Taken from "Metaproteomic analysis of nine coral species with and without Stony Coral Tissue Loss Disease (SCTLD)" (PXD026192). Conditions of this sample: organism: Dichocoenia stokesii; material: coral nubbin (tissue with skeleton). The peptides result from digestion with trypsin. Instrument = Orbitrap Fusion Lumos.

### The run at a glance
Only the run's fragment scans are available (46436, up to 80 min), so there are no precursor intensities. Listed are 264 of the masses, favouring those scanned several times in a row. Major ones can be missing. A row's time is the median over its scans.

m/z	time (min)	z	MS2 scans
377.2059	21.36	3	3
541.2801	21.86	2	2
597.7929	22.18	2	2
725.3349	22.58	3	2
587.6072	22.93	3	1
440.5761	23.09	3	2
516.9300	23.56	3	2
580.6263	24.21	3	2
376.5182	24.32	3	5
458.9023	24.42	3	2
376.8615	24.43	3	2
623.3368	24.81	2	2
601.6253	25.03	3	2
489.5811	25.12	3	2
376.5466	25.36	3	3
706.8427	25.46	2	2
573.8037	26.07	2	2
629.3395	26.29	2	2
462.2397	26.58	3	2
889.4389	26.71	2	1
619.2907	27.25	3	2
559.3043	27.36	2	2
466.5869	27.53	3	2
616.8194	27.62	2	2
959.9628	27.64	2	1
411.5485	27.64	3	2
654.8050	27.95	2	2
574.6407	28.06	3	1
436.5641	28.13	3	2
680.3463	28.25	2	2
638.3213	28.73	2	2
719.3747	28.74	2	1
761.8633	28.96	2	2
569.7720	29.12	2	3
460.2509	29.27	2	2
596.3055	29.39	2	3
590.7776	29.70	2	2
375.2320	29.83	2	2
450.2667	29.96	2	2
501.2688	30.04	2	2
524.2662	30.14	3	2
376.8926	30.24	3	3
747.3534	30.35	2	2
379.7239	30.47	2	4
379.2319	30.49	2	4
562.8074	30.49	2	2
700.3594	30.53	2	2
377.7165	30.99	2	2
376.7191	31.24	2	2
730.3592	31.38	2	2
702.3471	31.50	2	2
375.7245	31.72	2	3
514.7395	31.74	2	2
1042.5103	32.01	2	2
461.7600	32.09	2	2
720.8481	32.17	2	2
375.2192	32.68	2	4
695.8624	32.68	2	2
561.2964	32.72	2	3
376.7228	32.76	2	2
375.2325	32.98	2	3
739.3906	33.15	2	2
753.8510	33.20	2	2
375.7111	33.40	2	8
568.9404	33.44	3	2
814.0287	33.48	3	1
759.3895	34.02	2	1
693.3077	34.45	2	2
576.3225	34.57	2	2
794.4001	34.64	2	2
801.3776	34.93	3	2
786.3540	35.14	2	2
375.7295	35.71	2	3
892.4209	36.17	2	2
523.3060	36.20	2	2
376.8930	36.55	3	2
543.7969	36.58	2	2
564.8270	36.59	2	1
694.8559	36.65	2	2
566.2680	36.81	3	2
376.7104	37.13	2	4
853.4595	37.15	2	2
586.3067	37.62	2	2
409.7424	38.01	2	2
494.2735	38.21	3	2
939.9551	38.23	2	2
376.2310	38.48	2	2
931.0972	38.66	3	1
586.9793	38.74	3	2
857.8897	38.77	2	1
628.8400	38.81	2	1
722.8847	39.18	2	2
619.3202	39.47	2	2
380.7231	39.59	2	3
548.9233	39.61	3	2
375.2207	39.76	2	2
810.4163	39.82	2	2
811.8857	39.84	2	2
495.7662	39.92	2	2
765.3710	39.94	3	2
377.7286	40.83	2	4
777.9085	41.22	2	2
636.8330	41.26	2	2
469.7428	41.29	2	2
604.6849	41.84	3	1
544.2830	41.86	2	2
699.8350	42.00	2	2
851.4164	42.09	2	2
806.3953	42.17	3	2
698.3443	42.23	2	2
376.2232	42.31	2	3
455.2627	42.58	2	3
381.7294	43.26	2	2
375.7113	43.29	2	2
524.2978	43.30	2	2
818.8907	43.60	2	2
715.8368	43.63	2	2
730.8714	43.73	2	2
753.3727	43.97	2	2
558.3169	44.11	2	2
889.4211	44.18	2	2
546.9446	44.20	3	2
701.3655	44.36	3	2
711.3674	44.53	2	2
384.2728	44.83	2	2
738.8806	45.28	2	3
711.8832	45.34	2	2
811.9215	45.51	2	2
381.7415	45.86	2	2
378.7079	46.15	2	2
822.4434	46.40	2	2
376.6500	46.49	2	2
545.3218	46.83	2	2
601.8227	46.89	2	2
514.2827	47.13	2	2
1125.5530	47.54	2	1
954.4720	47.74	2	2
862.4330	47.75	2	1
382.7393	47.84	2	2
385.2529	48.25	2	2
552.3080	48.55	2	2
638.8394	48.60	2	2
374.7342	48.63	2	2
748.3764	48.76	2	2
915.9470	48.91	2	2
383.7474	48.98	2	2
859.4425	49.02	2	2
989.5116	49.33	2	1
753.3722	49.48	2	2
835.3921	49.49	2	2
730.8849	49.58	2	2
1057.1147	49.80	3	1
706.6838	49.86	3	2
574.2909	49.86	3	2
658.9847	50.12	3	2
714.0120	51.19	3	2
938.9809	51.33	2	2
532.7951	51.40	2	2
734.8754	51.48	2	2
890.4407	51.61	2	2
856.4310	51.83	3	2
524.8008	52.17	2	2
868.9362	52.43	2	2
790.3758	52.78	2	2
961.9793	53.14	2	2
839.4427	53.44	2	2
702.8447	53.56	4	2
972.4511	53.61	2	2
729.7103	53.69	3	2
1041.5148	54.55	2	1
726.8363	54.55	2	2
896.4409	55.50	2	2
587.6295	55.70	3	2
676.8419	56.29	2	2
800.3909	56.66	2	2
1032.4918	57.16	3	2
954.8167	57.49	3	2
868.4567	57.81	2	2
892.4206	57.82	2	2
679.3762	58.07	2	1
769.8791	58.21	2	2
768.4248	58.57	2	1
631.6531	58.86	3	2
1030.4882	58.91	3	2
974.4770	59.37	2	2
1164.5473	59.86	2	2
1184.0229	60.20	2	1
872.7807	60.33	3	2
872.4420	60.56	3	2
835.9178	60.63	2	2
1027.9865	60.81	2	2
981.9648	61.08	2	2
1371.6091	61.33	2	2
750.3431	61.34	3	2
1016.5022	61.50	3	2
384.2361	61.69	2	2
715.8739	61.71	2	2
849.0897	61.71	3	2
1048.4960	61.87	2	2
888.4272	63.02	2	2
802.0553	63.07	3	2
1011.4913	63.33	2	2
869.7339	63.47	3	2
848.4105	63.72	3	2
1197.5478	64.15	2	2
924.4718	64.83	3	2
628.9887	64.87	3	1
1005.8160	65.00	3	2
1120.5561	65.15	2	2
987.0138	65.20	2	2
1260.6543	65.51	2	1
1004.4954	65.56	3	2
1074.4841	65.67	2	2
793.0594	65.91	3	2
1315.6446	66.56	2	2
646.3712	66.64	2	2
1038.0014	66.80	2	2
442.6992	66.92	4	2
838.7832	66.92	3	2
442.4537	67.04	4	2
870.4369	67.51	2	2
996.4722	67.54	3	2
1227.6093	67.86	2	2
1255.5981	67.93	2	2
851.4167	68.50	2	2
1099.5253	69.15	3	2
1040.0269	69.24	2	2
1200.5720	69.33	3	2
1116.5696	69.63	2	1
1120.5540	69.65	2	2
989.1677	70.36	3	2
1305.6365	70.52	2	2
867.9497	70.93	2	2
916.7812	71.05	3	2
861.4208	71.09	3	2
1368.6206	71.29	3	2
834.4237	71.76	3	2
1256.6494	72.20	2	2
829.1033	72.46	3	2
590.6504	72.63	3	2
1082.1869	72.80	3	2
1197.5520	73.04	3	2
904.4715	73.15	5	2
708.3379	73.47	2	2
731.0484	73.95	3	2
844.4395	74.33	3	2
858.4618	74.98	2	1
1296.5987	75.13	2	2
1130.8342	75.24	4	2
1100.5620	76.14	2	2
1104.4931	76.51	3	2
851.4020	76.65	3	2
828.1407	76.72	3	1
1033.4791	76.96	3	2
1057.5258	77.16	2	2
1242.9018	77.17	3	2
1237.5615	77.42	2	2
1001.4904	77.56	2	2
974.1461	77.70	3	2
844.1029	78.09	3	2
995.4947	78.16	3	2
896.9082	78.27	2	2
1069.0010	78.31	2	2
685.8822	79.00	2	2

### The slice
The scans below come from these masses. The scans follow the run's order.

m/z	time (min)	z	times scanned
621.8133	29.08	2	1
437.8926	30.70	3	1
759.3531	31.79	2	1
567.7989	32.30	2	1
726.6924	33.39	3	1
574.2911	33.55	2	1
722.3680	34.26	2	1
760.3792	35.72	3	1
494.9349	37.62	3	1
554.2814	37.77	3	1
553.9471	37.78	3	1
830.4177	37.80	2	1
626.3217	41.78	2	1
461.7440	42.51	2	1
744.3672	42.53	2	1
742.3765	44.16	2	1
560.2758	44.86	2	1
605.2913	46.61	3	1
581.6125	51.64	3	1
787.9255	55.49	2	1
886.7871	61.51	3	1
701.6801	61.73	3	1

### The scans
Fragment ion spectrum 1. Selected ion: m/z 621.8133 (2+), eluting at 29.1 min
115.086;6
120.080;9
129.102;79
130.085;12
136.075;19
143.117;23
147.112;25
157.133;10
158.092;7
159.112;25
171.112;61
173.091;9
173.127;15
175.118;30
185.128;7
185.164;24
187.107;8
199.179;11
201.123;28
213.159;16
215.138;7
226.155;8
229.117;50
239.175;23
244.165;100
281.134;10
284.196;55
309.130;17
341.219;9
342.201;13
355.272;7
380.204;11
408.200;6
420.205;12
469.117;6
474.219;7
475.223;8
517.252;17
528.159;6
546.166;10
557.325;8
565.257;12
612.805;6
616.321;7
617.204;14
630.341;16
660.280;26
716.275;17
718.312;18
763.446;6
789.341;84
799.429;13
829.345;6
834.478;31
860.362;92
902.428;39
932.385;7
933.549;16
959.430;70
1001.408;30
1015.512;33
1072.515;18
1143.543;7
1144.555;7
Ions assigned: y1-H2O at 129.10, y1-NH3 at 130.09, a2 at 143.12, y1 at 147.11, internal AI-CO at 157.13, b2 at 171.11, internal AI at 185.13, internal IV-CO at 185.16, internal IV at 213.16, y2-H2O at 226.16, y2 at 244.17, b3 at 284.20, y4 at 474.22, precursor-H2O++ at 612.81, y6 at 660.28, y8 at 860.36, y9 at 959.43, y10 at 1072.52, y11 at 1143.54, y11 isotope at 1144.56
Shortlist:
1. VAIVAEGEDDPK, 99%

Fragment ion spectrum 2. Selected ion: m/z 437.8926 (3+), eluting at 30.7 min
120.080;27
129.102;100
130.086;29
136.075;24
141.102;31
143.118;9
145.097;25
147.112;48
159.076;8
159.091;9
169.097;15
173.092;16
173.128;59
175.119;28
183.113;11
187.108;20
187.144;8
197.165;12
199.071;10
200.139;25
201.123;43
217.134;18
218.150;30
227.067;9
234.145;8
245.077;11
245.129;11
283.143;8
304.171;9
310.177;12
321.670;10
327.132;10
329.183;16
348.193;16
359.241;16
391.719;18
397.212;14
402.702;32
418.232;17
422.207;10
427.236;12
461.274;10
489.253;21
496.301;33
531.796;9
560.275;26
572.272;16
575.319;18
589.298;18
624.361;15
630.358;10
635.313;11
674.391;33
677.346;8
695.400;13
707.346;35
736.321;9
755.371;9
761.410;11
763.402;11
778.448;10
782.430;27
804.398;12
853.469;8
Ions assigned: y1 at 175.12, b2-H2O at 227.07, b2 at 245.08, y5-NH3++ at 304.17, y3 at 359.24, y7++ at 391.72, y8-H2O++ at 418.23, y8++ at 427.24, y4 at 496.30, b11-H2O++ at 560.28, y5 at 624.36, y6 at 695.40, y7 at 782.43, y8 at 853.47
Shortlist:
1. EDLTASAQHALR, 95%

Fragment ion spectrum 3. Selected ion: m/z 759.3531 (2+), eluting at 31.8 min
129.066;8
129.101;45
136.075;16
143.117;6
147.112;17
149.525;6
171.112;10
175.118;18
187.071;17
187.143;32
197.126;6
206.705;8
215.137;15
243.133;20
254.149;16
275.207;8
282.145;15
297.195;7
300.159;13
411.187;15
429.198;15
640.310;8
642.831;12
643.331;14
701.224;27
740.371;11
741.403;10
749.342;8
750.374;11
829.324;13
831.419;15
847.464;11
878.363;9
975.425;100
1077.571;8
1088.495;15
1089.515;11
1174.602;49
Ions assigned: y1-H2O at 129.10, y1 at 147.11, b2 at 187.07, y2 at 275.21, b3-H2O at 282.15, b3 at 300.16, b4-H2O at 411.19, b4 at 429.20, internal PEDEDD at 701.22, y6 at 749.34, b7-H2O at 750.37, y7 at 878.36, y8 at 975.43, y9 at 1088.50
Shortlist:
1. EGLELPEDEDDKK with an M+1 precursor, 99%

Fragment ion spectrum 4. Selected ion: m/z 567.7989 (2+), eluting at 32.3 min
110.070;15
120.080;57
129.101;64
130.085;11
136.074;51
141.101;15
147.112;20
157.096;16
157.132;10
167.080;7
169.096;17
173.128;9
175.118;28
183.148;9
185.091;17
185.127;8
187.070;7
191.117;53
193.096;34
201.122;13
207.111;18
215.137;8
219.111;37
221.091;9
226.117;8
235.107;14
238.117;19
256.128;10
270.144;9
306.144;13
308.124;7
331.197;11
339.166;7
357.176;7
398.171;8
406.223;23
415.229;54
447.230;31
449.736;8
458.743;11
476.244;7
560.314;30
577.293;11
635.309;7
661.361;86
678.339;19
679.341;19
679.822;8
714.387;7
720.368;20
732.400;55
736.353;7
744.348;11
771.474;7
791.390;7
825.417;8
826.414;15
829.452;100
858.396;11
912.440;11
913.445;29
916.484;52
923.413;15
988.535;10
Ions assigned: imm. F at 120.08, internal PA-CO at 141.10, internal SP-CO at 157.10, internal SP-H2O at 167.08, internal PA at 169.10, y1 at 175.12, internal SP at 185.09, a2 at 191.12, internal FS-CO at 207.11, internal TI at 215.14, b2 at 219.11, internal FS at 235.11, internal SPA-H2O at 238.12, internal SPA at 256.13, internal PAT at 270.14, b3 at 306.14, internal SPAT at 357.18, y8-H2O++ at 406.22, y8++ at 415.23, y4 at 447.23, y9-H2O++ at 449.74, y9++ at 458.74, y5 at 560.31, y6 at 661.36, y7-H2O at 714.39, y7 at 732.40, y8 at 829.45, y9 at 916.48
Shortlist:
1. AFSPATINTGR, 99%

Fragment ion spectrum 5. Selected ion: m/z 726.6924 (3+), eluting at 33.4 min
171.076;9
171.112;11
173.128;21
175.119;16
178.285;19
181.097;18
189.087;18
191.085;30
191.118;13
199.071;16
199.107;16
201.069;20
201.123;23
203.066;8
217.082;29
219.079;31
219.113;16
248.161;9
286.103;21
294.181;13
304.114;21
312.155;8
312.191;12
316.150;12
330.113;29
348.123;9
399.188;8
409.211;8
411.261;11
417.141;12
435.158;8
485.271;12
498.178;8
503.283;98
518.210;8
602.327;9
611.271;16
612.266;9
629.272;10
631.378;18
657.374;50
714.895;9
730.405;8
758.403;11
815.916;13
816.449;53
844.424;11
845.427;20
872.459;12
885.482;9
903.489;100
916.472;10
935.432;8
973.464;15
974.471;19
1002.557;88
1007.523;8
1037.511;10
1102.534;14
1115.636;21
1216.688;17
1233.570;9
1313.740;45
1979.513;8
Ions assigned: internal PT-CO at 171.11, internal SL-CO at 173.13, internal PT-H2O at 181.10, internal SE-CO at 189.09, a2 at 191.09, internal SE-H2O at 199.07, internal PT at 199.11, b2-H2O at 201.07, internal SL at 201.12, internal DS at 203.07, internal SE at 217.08, b2 at 219.08, y2 at 248.16, internal SES-H2O at 286.10, internal PTI-H2O at 294.18, internal SES at 304.11, internal PTI at 312.19, internal SLD at 316.15, b3-H2O at 330.11, b3 at 348.12, internal PTIV at 411.26, b4-H2O at 417.14, b4 at 435.16, y5-H2O at 485.27, y5 at 503.28, y6 at 631.38, y13++ at 657.37, y14++ at 714.90, y15++ at 758.40, y16++ at 815.92, y8 at 816.45, y17++ at 872.46, y9-H2O at 885.48, y9 at 903.49, y10 at 1002.56, y11 at 1115.64, y12 at 1216.69, y13 at 1313.74
Shortlist:
1. MSESLDSDPTIVSGQKPGTTK, 99%

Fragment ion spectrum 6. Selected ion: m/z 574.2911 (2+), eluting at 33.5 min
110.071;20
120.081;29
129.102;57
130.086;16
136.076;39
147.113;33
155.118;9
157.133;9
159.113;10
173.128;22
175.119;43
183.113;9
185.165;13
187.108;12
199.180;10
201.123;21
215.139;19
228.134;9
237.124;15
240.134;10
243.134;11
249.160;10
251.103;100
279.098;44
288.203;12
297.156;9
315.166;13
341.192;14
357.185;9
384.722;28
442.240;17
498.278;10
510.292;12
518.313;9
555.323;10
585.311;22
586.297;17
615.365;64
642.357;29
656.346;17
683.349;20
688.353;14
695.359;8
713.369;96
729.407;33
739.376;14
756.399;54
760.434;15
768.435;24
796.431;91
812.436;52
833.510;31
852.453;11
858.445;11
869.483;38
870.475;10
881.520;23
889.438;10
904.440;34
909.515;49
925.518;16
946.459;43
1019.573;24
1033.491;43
Ions assigned: a2 at 173.13, y1 at 175.12, b2-H2O at 183.11, b2 at 201.12, b3-H2O at 240.13, y2 at 288.20, y4 at 518.31, y5 at 615.37, y6 at 729.41, y7 at 889.44, y8 at 946.46, y9 at 1033.49
Shortlist:
1. LSGC[Carbamidomethyl]NPMVLR with an M+1 precursor, 99%

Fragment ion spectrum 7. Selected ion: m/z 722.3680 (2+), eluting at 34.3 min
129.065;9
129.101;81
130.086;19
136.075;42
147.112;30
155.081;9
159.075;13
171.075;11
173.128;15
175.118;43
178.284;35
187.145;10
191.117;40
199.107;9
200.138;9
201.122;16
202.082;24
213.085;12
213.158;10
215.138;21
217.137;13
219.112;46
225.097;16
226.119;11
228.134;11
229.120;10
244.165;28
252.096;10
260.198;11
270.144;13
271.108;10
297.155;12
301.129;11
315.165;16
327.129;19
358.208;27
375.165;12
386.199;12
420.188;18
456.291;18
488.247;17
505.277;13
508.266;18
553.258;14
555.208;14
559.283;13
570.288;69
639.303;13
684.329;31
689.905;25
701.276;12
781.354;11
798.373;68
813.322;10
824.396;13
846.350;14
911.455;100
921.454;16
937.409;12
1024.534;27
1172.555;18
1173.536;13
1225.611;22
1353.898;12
Ions assigned: y1-H2O at 129.10, y1-NH3 at 130.09, y1 at 147.11, internal AS at 159.08, a2 at 191.12, internal NI-CO at 200.14, internal SN at 202.08, internal PD at 213.09, b2 at 219.11, internal NI at 228.13, y2 at 244.17, internal SNI-H2O at 297.16, internal SNI at 315.17, internal NPD at 327.13, y3 at 358.21, b4 at 420.19, y5-NH3 at 553.26, y5 at 570.29, y6 at 684.33, y7-NH3 at 781.35, y7 at 798.37, y8 at 911.46, y9 at 1024.53, y11 at 1225.61
Shortlist:
1. FASNIINNPDNPK, 99%

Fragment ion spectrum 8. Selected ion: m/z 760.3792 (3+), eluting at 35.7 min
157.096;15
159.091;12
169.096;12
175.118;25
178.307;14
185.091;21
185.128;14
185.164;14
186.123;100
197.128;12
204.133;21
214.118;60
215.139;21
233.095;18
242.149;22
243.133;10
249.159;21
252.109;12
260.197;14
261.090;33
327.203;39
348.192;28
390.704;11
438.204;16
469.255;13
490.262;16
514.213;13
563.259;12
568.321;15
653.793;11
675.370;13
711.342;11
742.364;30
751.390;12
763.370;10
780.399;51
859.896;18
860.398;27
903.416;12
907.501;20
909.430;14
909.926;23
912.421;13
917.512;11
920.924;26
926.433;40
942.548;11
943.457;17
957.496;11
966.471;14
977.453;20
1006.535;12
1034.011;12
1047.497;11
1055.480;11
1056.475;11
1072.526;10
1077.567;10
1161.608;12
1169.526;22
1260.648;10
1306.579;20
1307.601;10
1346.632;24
Ions assigned: y1 at 175.12, b2 at 185.13, b3 at 348.19, y4 at 490.26, y11++ at 653.79, y15++ at 859.90, y15++ isotope at 860.40, y16++ at 909.43, y16++ isotope at 909.93, y8 at 926.43, y18++ at 1047.50, y9 at 1055.48, y9 isotope at 1056.48, y10 at 1169.53, y11 at 1306.58
Shortlist:
1. LAYLVGQNIHNEPSHDLSDR with an M+1 precursor, 98%

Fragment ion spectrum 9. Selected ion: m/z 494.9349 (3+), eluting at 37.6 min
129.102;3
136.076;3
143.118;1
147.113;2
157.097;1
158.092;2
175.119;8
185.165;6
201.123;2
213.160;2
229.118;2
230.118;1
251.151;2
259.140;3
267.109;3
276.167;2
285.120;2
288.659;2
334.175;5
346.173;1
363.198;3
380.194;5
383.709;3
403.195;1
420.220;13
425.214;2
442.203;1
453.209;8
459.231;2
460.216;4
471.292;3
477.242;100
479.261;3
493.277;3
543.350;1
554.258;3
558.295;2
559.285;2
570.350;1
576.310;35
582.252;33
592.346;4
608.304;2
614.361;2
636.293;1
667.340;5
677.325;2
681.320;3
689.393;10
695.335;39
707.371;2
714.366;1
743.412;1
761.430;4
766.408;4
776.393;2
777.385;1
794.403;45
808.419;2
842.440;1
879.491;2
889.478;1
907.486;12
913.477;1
Ions assigned: internal VG-CO at 129.10, internal VG at 157.10, y1-NH3 at 158.09, y1 at 175.12, internal VL-CO at 185.17, internal DI-CO at 201.12, internal VL at 213.16, internal DI at 229.12, y5-H2O++ at 230.12, internal IH at 251.15, y2-NH3 at 259.14, internal HE at 267.11, y2 at 276.17, y6++ at 288.66, y3-NH3 at 346.17, y3 at 363.20, internal IHE at 380.19, y4-NH3 at 403.20, y4 at 420.22, y5-H2O at 459.23, y5-NH3 at 460.22, y5 at 477.24, internal IHEV at 479.26, y6-H2O at 558.30, y6-NH3 at 559.29, y6 at 576.31, a6 at 667.34, b6-H2O at 677.33, y7 at 689.39, b6 at 695.34, a7 at 766.41, b7-H2O at 776.39, b7 at 794.40, a8 at 879.49, b8-H2O at 889.48, b8 at 907.49
Shortlist:
1. TDIHEVVLVGGSTR, 99%

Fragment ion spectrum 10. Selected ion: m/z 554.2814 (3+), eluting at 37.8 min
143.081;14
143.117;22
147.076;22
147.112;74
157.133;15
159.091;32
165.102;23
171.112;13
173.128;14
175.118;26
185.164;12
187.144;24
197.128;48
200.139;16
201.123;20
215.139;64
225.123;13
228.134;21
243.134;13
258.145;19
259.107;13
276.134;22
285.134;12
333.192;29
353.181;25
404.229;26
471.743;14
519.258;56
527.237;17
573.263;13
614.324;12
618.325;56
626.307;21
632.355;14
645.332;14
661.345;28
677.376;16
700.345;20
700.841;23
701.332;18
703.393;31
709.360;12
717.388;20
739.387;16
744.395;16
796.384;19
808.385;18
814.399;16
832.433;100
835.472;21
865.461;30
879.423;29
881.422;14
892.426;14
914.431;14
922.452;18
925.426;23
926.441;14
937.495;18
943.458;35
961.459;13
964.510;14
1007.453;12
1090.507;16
Ions assigned: y1 at 147.11, imm. W at 159.09, internal AK at 200.14, a2 at 215.14, b2-H2O at 225.12, b2 at 243.13, internal KE at 258.15, y2 at 333.19, b3-H2O at 353.18, y3 at 404.23, y4 at 519.26, y5 at 618.33, y11++ at 645.33, y12-H2O++ at 700.35, y12-NH3++ at 700.84, y12++ at 709.36, y6 at 717.39, b7-H2O at 796.38, b7 at 814.40, b8-H2O at 925.43, y8-H2O at 943.46, y8 at 961.46, y9 at 1090.51
Shortlist:
1. EIQAKEDEVVDAWK with an M+1 precursor, 99%

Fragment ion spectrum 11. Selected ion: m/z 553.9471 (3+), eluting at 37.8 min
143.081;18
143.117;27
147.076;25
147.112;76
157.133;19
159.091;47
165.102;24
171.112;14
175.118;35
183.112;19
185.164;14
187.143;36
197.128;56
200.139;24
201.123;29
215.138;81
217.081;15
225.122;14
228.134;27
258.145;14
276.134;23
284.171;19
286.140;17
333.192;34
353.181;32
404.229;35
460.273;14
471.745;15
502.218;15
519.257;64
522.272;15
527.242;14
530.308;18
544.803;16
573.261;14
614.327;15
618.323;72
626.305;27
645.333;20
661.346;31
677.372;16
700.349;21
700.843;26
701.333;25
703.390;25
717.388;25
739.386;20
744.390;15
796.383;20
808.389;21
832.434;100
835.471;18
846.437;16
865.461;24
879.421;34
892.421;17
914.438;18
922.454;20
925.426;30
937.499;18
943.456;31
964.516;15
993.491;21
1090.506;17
Ions assigned: y1 at 147.11, imm. W at 159.09, a2 at 215.14, b2-H2O at 225.12, internal VDA at 286.14, y2 at 333.19, b3-H2O at 353.18, y3 at 404.23, internal KEDE at 502.22, y4 at 519.26, y5 at 618.32, y12-H2O++ at 700.35, y12-NH3++ at 700.84, y6 at 717.39, b7-H2O at 796.38, y7 at 846.44, b8-H2O at 925.43, y8-H2O at 943.46, y9 at 1090.51
Shortlist:
1. EIQAKEDEVVDAWK, 99%

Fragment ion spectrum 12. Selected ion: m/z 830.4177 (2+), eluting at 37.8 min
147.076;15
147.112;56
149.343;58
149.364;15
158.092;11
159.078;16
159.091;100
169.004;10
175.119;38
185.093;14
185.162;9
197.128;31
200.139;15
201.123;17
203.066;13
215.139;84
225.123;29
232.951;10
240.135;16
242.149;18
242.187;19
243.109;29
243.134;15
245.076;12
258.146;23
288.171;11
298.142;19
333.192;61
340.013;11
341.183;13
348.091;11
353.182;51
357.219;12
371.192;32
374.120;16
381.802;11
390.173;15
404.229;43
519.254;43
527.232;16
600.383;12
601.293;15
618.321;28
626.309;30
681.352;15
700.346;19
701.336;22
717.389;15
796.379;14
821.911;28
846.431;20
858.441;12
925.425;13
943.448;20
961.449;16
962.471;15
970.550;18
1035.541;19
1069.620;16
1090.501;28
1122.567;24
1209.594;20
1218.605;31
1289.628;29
The same neutral mass as scan 11, in a different charge state and at about the same time. Shared peaks include scan 11's y1, y2, y3, y4, y5, y6, y7 and y9.
Ions assigned: y1 at 147.11, imm. W at 159.09, internal AK at 200.14, a2 at 215.14, b2-H2O at 225.12, internal KE-H2O at 240.14, internal IQ at 242.15, b2 at 243.13, internal ED at 245.08, internal KE at 258.15, y2 at 333.19, b3-H2O at 353.18, b3 at 371.19, internal EDE at 374.12, y3 at 404.23, y4 at 519.25, y5-NH3 at 601.29, y5 at 618.32, b6-H2O at 681.35, y12-H2O++ at 700.35, y6 at 717.39, b7-H2O at 796.38, precursor-NH3++ at 821.91, y7 at 846.43, b8-H2O at 925.43, b8 at 943.45, y8 at 961.45, y9 at 1090.50, y10 at 1218.61, y11 at 1289.63
Shortlist:
1. EIQAKEDEVVDAWK, 99%

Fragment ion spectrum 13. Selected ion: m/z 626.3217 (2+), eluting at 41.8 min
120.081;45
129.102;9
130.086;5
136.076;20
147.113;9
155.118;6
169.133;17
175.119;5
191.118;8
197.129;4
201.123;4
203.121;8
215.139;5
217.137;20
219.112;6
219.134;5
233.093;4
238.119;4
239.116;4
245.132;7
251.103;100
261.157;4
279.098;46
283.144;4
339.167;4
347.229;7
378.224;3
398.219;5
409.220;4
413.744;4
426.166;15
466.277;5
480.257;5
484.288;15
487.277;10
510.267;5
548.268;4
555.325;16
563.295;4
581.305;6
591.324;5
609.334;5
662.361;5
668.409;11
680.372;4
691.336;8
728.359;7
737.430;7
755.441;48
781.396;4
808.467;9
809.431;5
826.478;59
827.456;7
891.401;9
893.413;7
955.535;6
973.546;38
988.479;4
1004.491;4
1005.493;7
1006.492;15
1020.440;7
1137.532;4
Ions assigned: imm. F at 120.08, y1-H2O at 129.10, y1-NH3 at 130.09, imm. Y at 136.08, y1 at 147.11, internal FA-CO at 191.12, internal SL at 201.12, internal FA at 219.11, internal HT at 239.12, a2 at 251.10, b2 at 279.10, y3 at 347.23, y7++ at 378.22, internal SLAH at 409.22, y8++ at 413.74, b3 at 426.17, y4-H2O at 466.28, y4 at 484.29, y9++ at 487.28, y5 at 555.33, y6 at 668.41, y7-H2O at 737.43, y7 at 755.44, y8-H2O at 808.47, y8 at 826.48, y9-H2O at 955.54, y9 at 973.55
Shortlist:
1. DYFASLAHTVK, 99%

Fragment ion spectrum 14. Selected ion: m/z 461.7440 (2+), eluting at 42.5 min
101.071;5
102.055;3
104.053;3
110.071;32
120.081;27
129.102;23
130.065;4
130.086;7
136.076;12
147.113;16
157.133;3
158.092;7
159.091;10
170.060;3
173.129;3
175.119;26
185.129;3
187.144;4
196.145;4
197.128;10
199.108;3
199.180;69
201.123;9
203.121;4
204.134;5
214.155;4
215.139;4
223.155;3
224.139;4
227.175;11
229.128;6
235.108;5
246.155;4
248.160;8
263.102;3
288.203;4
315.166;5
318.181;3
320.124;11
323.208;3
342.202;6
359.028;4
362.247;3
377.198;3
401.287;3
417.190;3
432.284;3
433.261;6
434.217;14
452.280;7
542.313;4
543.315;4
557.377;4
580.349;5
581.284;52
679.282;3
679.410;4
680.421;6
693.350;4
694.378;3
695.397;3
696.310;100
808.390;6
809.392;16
Ions assigned: imm. M at 104.05, imm. F at 120.08, y1-NH3 at 158.09, y1 at 175.12, a2 at 199.18, b2 at 227.18, y2-NH3 at 229.13, internal DF-CO at 235.11, y2 at 246.16, internal DF at 263.10, internal DFG at 320.12, b3 at 342.20, y3 at 377.20, y4-NH3 at 417.19, y4 at 434.22, y5 at 581.28, y6-NH3 at 679.28, y6 at 696.31, y7 at 809.39
Shortlist:
1. LIDFGMAR, 99%

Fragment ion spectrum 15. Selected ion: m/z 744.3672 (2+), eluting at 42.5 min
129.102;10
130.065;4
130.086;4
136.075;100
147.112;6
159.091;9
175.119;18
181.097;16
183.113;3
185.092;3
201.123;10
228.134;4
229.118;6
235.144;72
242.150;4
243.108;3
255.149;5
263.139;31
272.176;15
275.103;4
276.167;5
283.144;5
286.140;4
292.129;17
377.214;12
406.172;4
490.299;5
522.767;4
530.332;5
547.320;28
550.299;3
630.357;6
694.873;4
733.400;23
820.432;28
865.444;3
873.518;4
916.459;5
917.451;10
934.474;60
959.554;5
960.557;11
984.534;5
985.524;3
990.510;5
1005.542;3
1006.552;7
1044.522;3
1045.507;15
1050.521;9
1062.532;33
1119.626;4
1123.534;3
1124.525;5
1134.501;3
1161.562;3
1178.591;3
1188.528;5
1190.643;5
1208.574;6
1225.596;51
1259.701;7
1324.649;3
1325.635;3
Ions assigned: imm. Y at 136.08, imm. W at 159.09, y1 at 175.12, a2 at 235.14, internal QN at 243.11, b2 at 263.14, y2 at 276.17, internal YQ at 292.13, y3 at 377.21, internal YQN at 406.17, y4 at 490.30, y9-H2O++ at 522.77, y5 at 547.32, y6 at 733.40, y7 at 820.43, y8-H2O at 916.46, y8-NH3 at 917.45, y8 at 934.47, y9-H2O at 1044.52, y9-NH3 at 1045.51, y9 at 1062.53, y10-NH3 at 1208.57, y10 at 1225.60
Shortlist:
1. YVYQNSWGLTTR, 98%

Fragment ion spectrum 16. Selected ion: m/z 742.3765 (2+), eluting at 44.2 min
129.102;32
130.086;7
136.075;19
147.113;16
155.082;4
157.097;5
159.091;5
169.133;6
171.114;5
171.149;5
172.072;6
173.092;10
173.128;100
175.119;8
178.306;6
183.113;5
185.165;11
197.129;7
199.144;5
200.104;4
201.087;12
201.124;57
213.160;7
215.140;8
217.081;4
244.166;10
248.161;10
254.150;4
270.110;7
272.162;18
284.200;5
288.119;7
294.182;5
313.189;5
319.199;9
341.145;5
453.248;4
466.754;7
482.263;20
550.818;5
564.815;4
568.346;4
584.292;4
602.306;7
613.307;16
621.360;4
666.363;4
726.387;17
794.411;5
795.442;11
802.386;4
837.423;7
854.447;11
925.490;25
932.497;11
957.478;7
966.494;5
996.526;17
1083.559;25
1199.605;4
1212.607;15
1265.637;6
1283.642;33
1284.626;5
Ions assigned: y1-H2O at 129.10, y1-NH3 at 130.09, imm. Y at 136.08, y1 at 147.11, internal AT-H2O at 155.08, internal VA at 171.11, internal AT at 173.09, a2 at 173.13, b2-H2O at 183.11, internal AQ at 200.10, internal AE at 201.09, b2 at 201.12, internal ES at 217.08, a3 at 244.17, y2 at 248.16, b3-H2O at 254.15, internal AES-H2O at 270.11, b3 at 272.16, internal AES at 288.12, internal AQL at 313.19, y3 at 319.20, y4 at 482.26, y5 at 613.31, y6 at 726.39, y7-NH3 at 837.42, y7 at 854.45, y8 at 925.49, y9 at 996.53, y10 at 1083.56, y11 at 1212.61, y12-H2O at 1265.64, y12 at 1283.64
Shortlist:
1. TVAESAAQLMYATK, 99%

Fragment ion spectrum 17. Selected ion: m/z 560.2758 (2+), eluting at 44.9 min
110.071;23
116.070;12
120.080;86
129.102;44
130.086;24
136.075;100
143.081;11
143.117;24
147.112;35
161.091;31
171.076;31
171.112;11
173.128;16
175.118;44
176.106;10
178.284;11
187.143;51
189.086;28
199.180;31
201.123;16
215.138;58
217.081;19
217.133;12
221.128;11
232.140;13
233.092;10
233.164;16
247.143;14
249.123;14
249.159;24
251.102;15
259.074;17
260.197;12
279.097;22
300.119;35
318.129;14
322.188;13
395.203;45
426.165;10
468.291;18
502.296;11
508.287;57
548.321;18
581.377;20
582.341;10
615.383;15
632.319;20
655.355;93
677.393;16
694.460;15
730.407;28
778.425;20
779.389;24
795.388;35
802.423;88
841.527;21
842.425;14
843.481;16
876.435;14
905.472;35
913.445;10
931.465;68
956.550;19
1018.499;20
Ions assigned: imm. F at 120.08, imm. Y at 136.08, a2 at 161.09, b2-H2O at 171.08, y1 at 175.12, b2 at 189.09, internal SE at 217.08, y2 at 232.14, b3-H2O at 300.12, b3 at 318.13, y3 at 395.20, y4 at 508.29, y5 at 655.36, y6 at 802.42, y7 at 931.47, y8 at 1018.50
Shortlist:
1. TSEFFIYGR, 99%

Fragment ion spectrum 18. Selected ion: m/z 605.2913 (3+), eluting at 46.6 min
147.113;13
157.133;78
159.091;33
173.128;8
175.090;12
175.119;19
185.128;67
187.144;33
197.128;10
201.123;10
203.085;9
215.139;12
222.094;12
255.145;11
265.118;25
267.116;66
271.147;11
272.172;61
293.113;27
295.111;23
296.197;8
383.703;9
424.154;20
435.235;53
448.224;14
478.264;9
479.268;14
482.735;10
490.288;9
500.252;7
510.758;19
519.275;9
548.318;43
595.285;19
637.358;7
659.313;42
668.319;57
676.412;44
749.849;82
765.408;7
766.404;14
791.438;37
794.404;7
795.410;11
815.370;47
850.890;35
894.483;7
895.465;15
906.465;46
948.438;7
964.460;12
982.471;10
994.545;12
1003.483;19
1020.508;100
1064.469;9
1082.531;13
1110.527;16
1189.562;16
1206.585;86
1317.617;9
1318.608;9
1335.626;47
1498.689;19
Ions assigned: a2 at 157.13, imm. W at 159.09, internal AM-CO at 175.09, y1 at 175.12, b2 at 185.13, internal AM at 203.09, y2-NH3 at 255.15, internal YE-CO at 265.12, internal MY-CO at 267.12, y2 at 272.17, internal YE at 293.11, internal MY at 295.11, internal MYE at 424.15, y3 at 435.24, y8++ at 510.76, y4 at 548.32, y9-NH3++ at 595.29, y10-H2O++ at 659.31, y10++ at 668.32, y5 at 676.41, y11++ at 749.85, y6 at 791.44, y12++ at 815.37, y13++ at 850.89, y7 at 906.47, y8-NH3 at 1003.48, y8 at 1020.51, y9-NH3 at 1189.56, y9 at 1206.59, y10-H2O at 1317.62, y10-NH3 at 1318.61, y10 at 1335.63, y11 at 1498.69
Shortlist:
1. LAMYEWNDDKLYPR, 99%

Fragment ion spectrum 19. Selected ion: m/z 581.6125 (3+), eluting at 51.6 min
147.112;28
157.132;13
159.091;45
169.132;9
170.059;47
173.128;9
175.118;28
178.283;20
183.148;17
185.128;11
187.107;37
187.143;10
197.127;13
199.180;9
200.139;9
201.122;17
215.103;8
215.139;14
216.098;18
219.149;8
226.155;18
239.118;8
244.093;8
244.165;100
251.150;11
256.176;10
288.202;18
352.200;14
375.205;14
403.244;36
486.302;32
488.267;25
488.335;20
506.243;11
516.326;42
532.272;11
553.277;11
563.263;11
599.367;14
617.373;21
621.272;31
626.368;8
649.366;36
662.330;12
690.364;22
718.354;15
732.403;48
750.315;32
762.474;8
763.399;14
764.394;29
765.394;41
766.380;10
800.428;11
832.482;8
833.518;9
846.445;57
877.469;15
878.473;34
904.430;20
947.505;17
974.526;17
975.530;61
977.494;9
Ions assigned: y1 at 147.11, y2-H2O at 226.16, y2 at 244.17, b2 at 256.18, y3 at 375.21, b3 at 403.24, a4 at 488.34, y4 at 506.24, b4 at 516.33, b5-H2O at 599.37, b5 at 617.37, y5 at 621.27, b6 at 732.40, y6 at 750.32, b7 at 846.45
Shortlist:
1. RVFITDNFEDMMPK, 99%

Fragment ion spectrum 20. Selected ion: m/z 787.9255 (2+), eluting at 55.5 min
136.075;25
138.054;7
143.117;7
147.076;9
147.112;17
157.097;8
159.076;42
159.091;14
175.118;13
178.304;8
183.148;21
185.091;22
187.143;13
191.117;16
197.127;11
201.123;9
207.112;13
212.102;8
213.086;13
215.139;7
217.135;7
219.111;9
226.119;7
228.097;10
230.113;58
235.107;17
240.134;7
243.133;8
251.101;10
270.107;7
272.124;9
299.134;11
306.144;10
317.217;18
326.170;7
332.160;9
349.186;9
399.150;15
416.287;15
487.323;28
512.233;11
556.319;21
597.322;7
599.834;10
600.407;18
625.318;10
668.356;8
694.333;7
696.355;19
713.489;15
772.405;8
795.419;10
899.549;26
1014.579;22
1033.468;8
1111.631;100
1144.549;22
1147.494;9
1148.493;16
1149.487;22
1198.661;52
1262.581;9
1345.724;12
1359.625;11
Ions assigned: y1 at 147.11, internal VG at 157.10, b2 at 159.08, internal SP at 185.09, internal AF-CO at 191.12, internal FS-CO at 207.11, b3-H2O at 212.10, internal PD at 213.09, internal EL-CO at 215.14, internal AF at 219.11, b3 at 230.11, internal FS at 235.11, internal EL at 243.13, internal PDG at 270.11, internal AFS at 306.14, y3 at 317.22, internal FSP at 332.16, internal PDGE at 399.15, y4 at 416.29, y5 at 487.32, internal PDGEL at 512.23, y11++ at 556.32, y12++ at 599.83, y6 at 600.41, internal PDGELL at 625.32, y7 at 713.49, y9 at 899.55, y10 at 1014.58, y11 at 1111.63, y12 at 1198.66, y13 at 1345.72
Shortlist:
1. SAAFSPDGELLAVGLK, 99%

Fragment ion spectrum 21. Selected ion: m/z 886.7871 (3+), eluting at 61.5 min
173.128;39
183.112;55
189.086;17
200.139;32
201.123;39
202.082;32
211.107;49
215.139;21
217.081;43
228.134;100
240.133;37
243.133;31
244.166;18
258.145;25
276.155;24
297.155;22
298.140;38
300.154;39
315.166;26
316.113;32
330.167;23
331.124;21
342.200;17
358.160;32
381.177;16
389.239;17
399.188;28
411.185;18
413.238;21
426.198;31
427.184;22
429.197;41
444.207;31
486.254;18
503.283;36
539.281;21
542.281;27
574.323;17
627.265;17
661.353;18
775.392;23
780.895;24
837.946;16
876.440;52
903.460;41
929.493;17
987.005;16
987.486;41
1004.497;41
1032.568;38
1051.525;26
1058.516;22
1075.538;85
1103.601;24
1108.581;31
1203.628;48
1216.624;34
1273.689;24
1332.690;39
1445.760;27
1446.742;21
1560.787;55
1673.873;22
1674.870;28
Ions assigned: internal SE-CO at 189.09, a2 at 200.14, internal NS at 202.08, b2-NH3 at 211.11, internal EL-CO at 215.14, internal SE at 217.08, b2 at 228.13, internal EL at 243.13, y2-H2O at 258.15, y2 at 276.16, b3-H2O at 297.16, b3-NH3 at 298.14, internal DAL at 300.15, b3 at 315.17, internal EDA at 316.11, internal SEL at 330.17, internal NSE at 331.12, internal LID at 342.20, internal LED at 358.16, y3 at 389.24, internal DALI at 413.24, b4-H2O at 426.20, b4-NH3 at 427.18, internal LEDA at 429.20, b4 at 444.21, y4-NH3 at 486.25, y4 at 503.28, b5-H2O at 539.28, y5 at 574.32, y6 at 661.35, y7 at 775.39, y14++ at 780.90, y8 at 876.44, y17++ at 929.49, y18++ at 987.01, y9-NH3 at 987.49, y9 at 1004.50, y19++ at 1051.53, y10-NH3 at 1058.52, y10 at 1075.54, y11 at 1203.63, y12 at 1332.69, y13 at 1445.76, y14 at 1560.79, y15 at 1673.87, y15 isotope at 1674.87
Shortlist:
1. LNSELEDALIDLEKAQTNSANLEK, 99%

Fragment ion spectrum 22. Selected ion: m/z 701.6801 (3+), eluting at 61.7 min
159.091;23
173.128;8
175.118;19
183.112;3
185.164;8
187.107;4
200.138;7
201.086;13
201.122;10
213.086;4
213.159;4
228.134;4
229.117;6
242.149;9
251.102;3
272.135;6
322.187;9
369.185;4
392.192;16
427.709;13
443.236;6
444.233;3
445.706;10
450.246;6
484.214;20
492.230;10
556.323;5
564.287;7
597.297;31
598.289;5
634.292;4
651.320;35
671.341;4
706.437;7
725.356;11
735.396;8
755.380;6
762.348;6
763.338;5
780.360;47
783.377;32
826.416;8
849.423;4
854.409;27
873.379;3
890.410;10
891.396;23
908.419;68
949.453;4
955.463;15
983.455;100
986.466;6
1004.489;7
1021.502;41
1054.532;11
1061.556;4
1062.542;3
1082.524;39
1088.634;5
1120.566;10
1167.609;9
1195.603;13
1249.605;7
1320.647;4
Ions assigned: imm. W at 159.09, y1 at 175.12, internal VL-CO at 185.16, internal AE at 201.09, internal DL-CO at 201.12, internal DP at 213.09, internal VL at 213.16, internal DL at 229.12, internal LQ at 242.15, b2 at 272.14, y2 at 322.19, b3 at 369.19, b6++ at 392.19, b7++ at 427.71, y7-H2O++ at 445.71, y3 at 450.25, b4 at 484.21, b8++ at 492.23, y4 at 564.29, b5 at 597.30, y5-NH3 at 634.29, y5 at 651.32, a6 at 755.38, y6-H2O at 762.35, y6-NH3 at 763.34, y6 at 780.36, b6 at 783.38, a7 at 826.42, b7 at 854.41, y7-H2O at 890.41, y7-NH3 at 891.40, y7 at 908.42, a8 at 955.46, b8 at 983.46, y8-NH3 at 1004.49, y8 at 1021.50, a9 at 1054.53, b9 at 1082.52, y9 at 1120.57, a10 at 1167.61, b10 at 1195.60, y10 at 1249.61, y11 at 1320.65
Shortlist:
1. RDPDLWAEVLQESNQFR, 99%

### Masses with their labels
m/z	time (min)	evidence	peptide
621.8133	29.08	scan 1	VAIVAEGEDDPK
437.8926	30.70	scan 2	EDLTASAQHALR
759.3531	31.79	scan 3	EGLELPEDEDDKK with an M+1 precursor
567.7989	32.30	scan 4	AFSPATINTGR
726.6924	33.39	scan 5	MSESLDSDPTIVSGQKPGTTK
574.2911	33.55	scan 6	LSGC[Carbamidomethyl]NPMVLR with an M+1 precursor
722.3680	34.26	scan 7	FASNIINNPDNPK
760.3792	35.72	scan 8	LAYLVGQNIHNEPSHDLSDR with an M+1 precursor
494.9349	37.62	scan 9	TDIHEVVLVGGSTR
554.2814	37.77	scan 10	EIQAKEDEVVDAWK with an M+1 precursor
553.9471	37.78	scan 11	EIQAKEDEVVDAWK
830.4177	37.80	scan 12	EIQAKEDEVVDAWK
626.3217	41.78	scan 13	DYFASLAHTVK
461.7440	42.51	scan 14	LIDFGMAR
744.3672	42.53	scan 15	YVYQNSWGLTTR
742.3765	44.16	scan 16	TVAESAAQLMYATK
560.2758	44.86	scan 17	TSEFFIYGR
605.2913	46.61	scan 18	LAMYEWNDDKLYPR
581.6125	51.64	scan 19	RVFITDNFEDMMPK
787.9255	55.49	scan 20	SAAFSPDGELLAVGLK
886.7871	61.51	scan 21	LNSELEDALIDLEKAQTNSANLEK
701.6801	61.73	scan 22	RDPDLWAEVLQESNQFR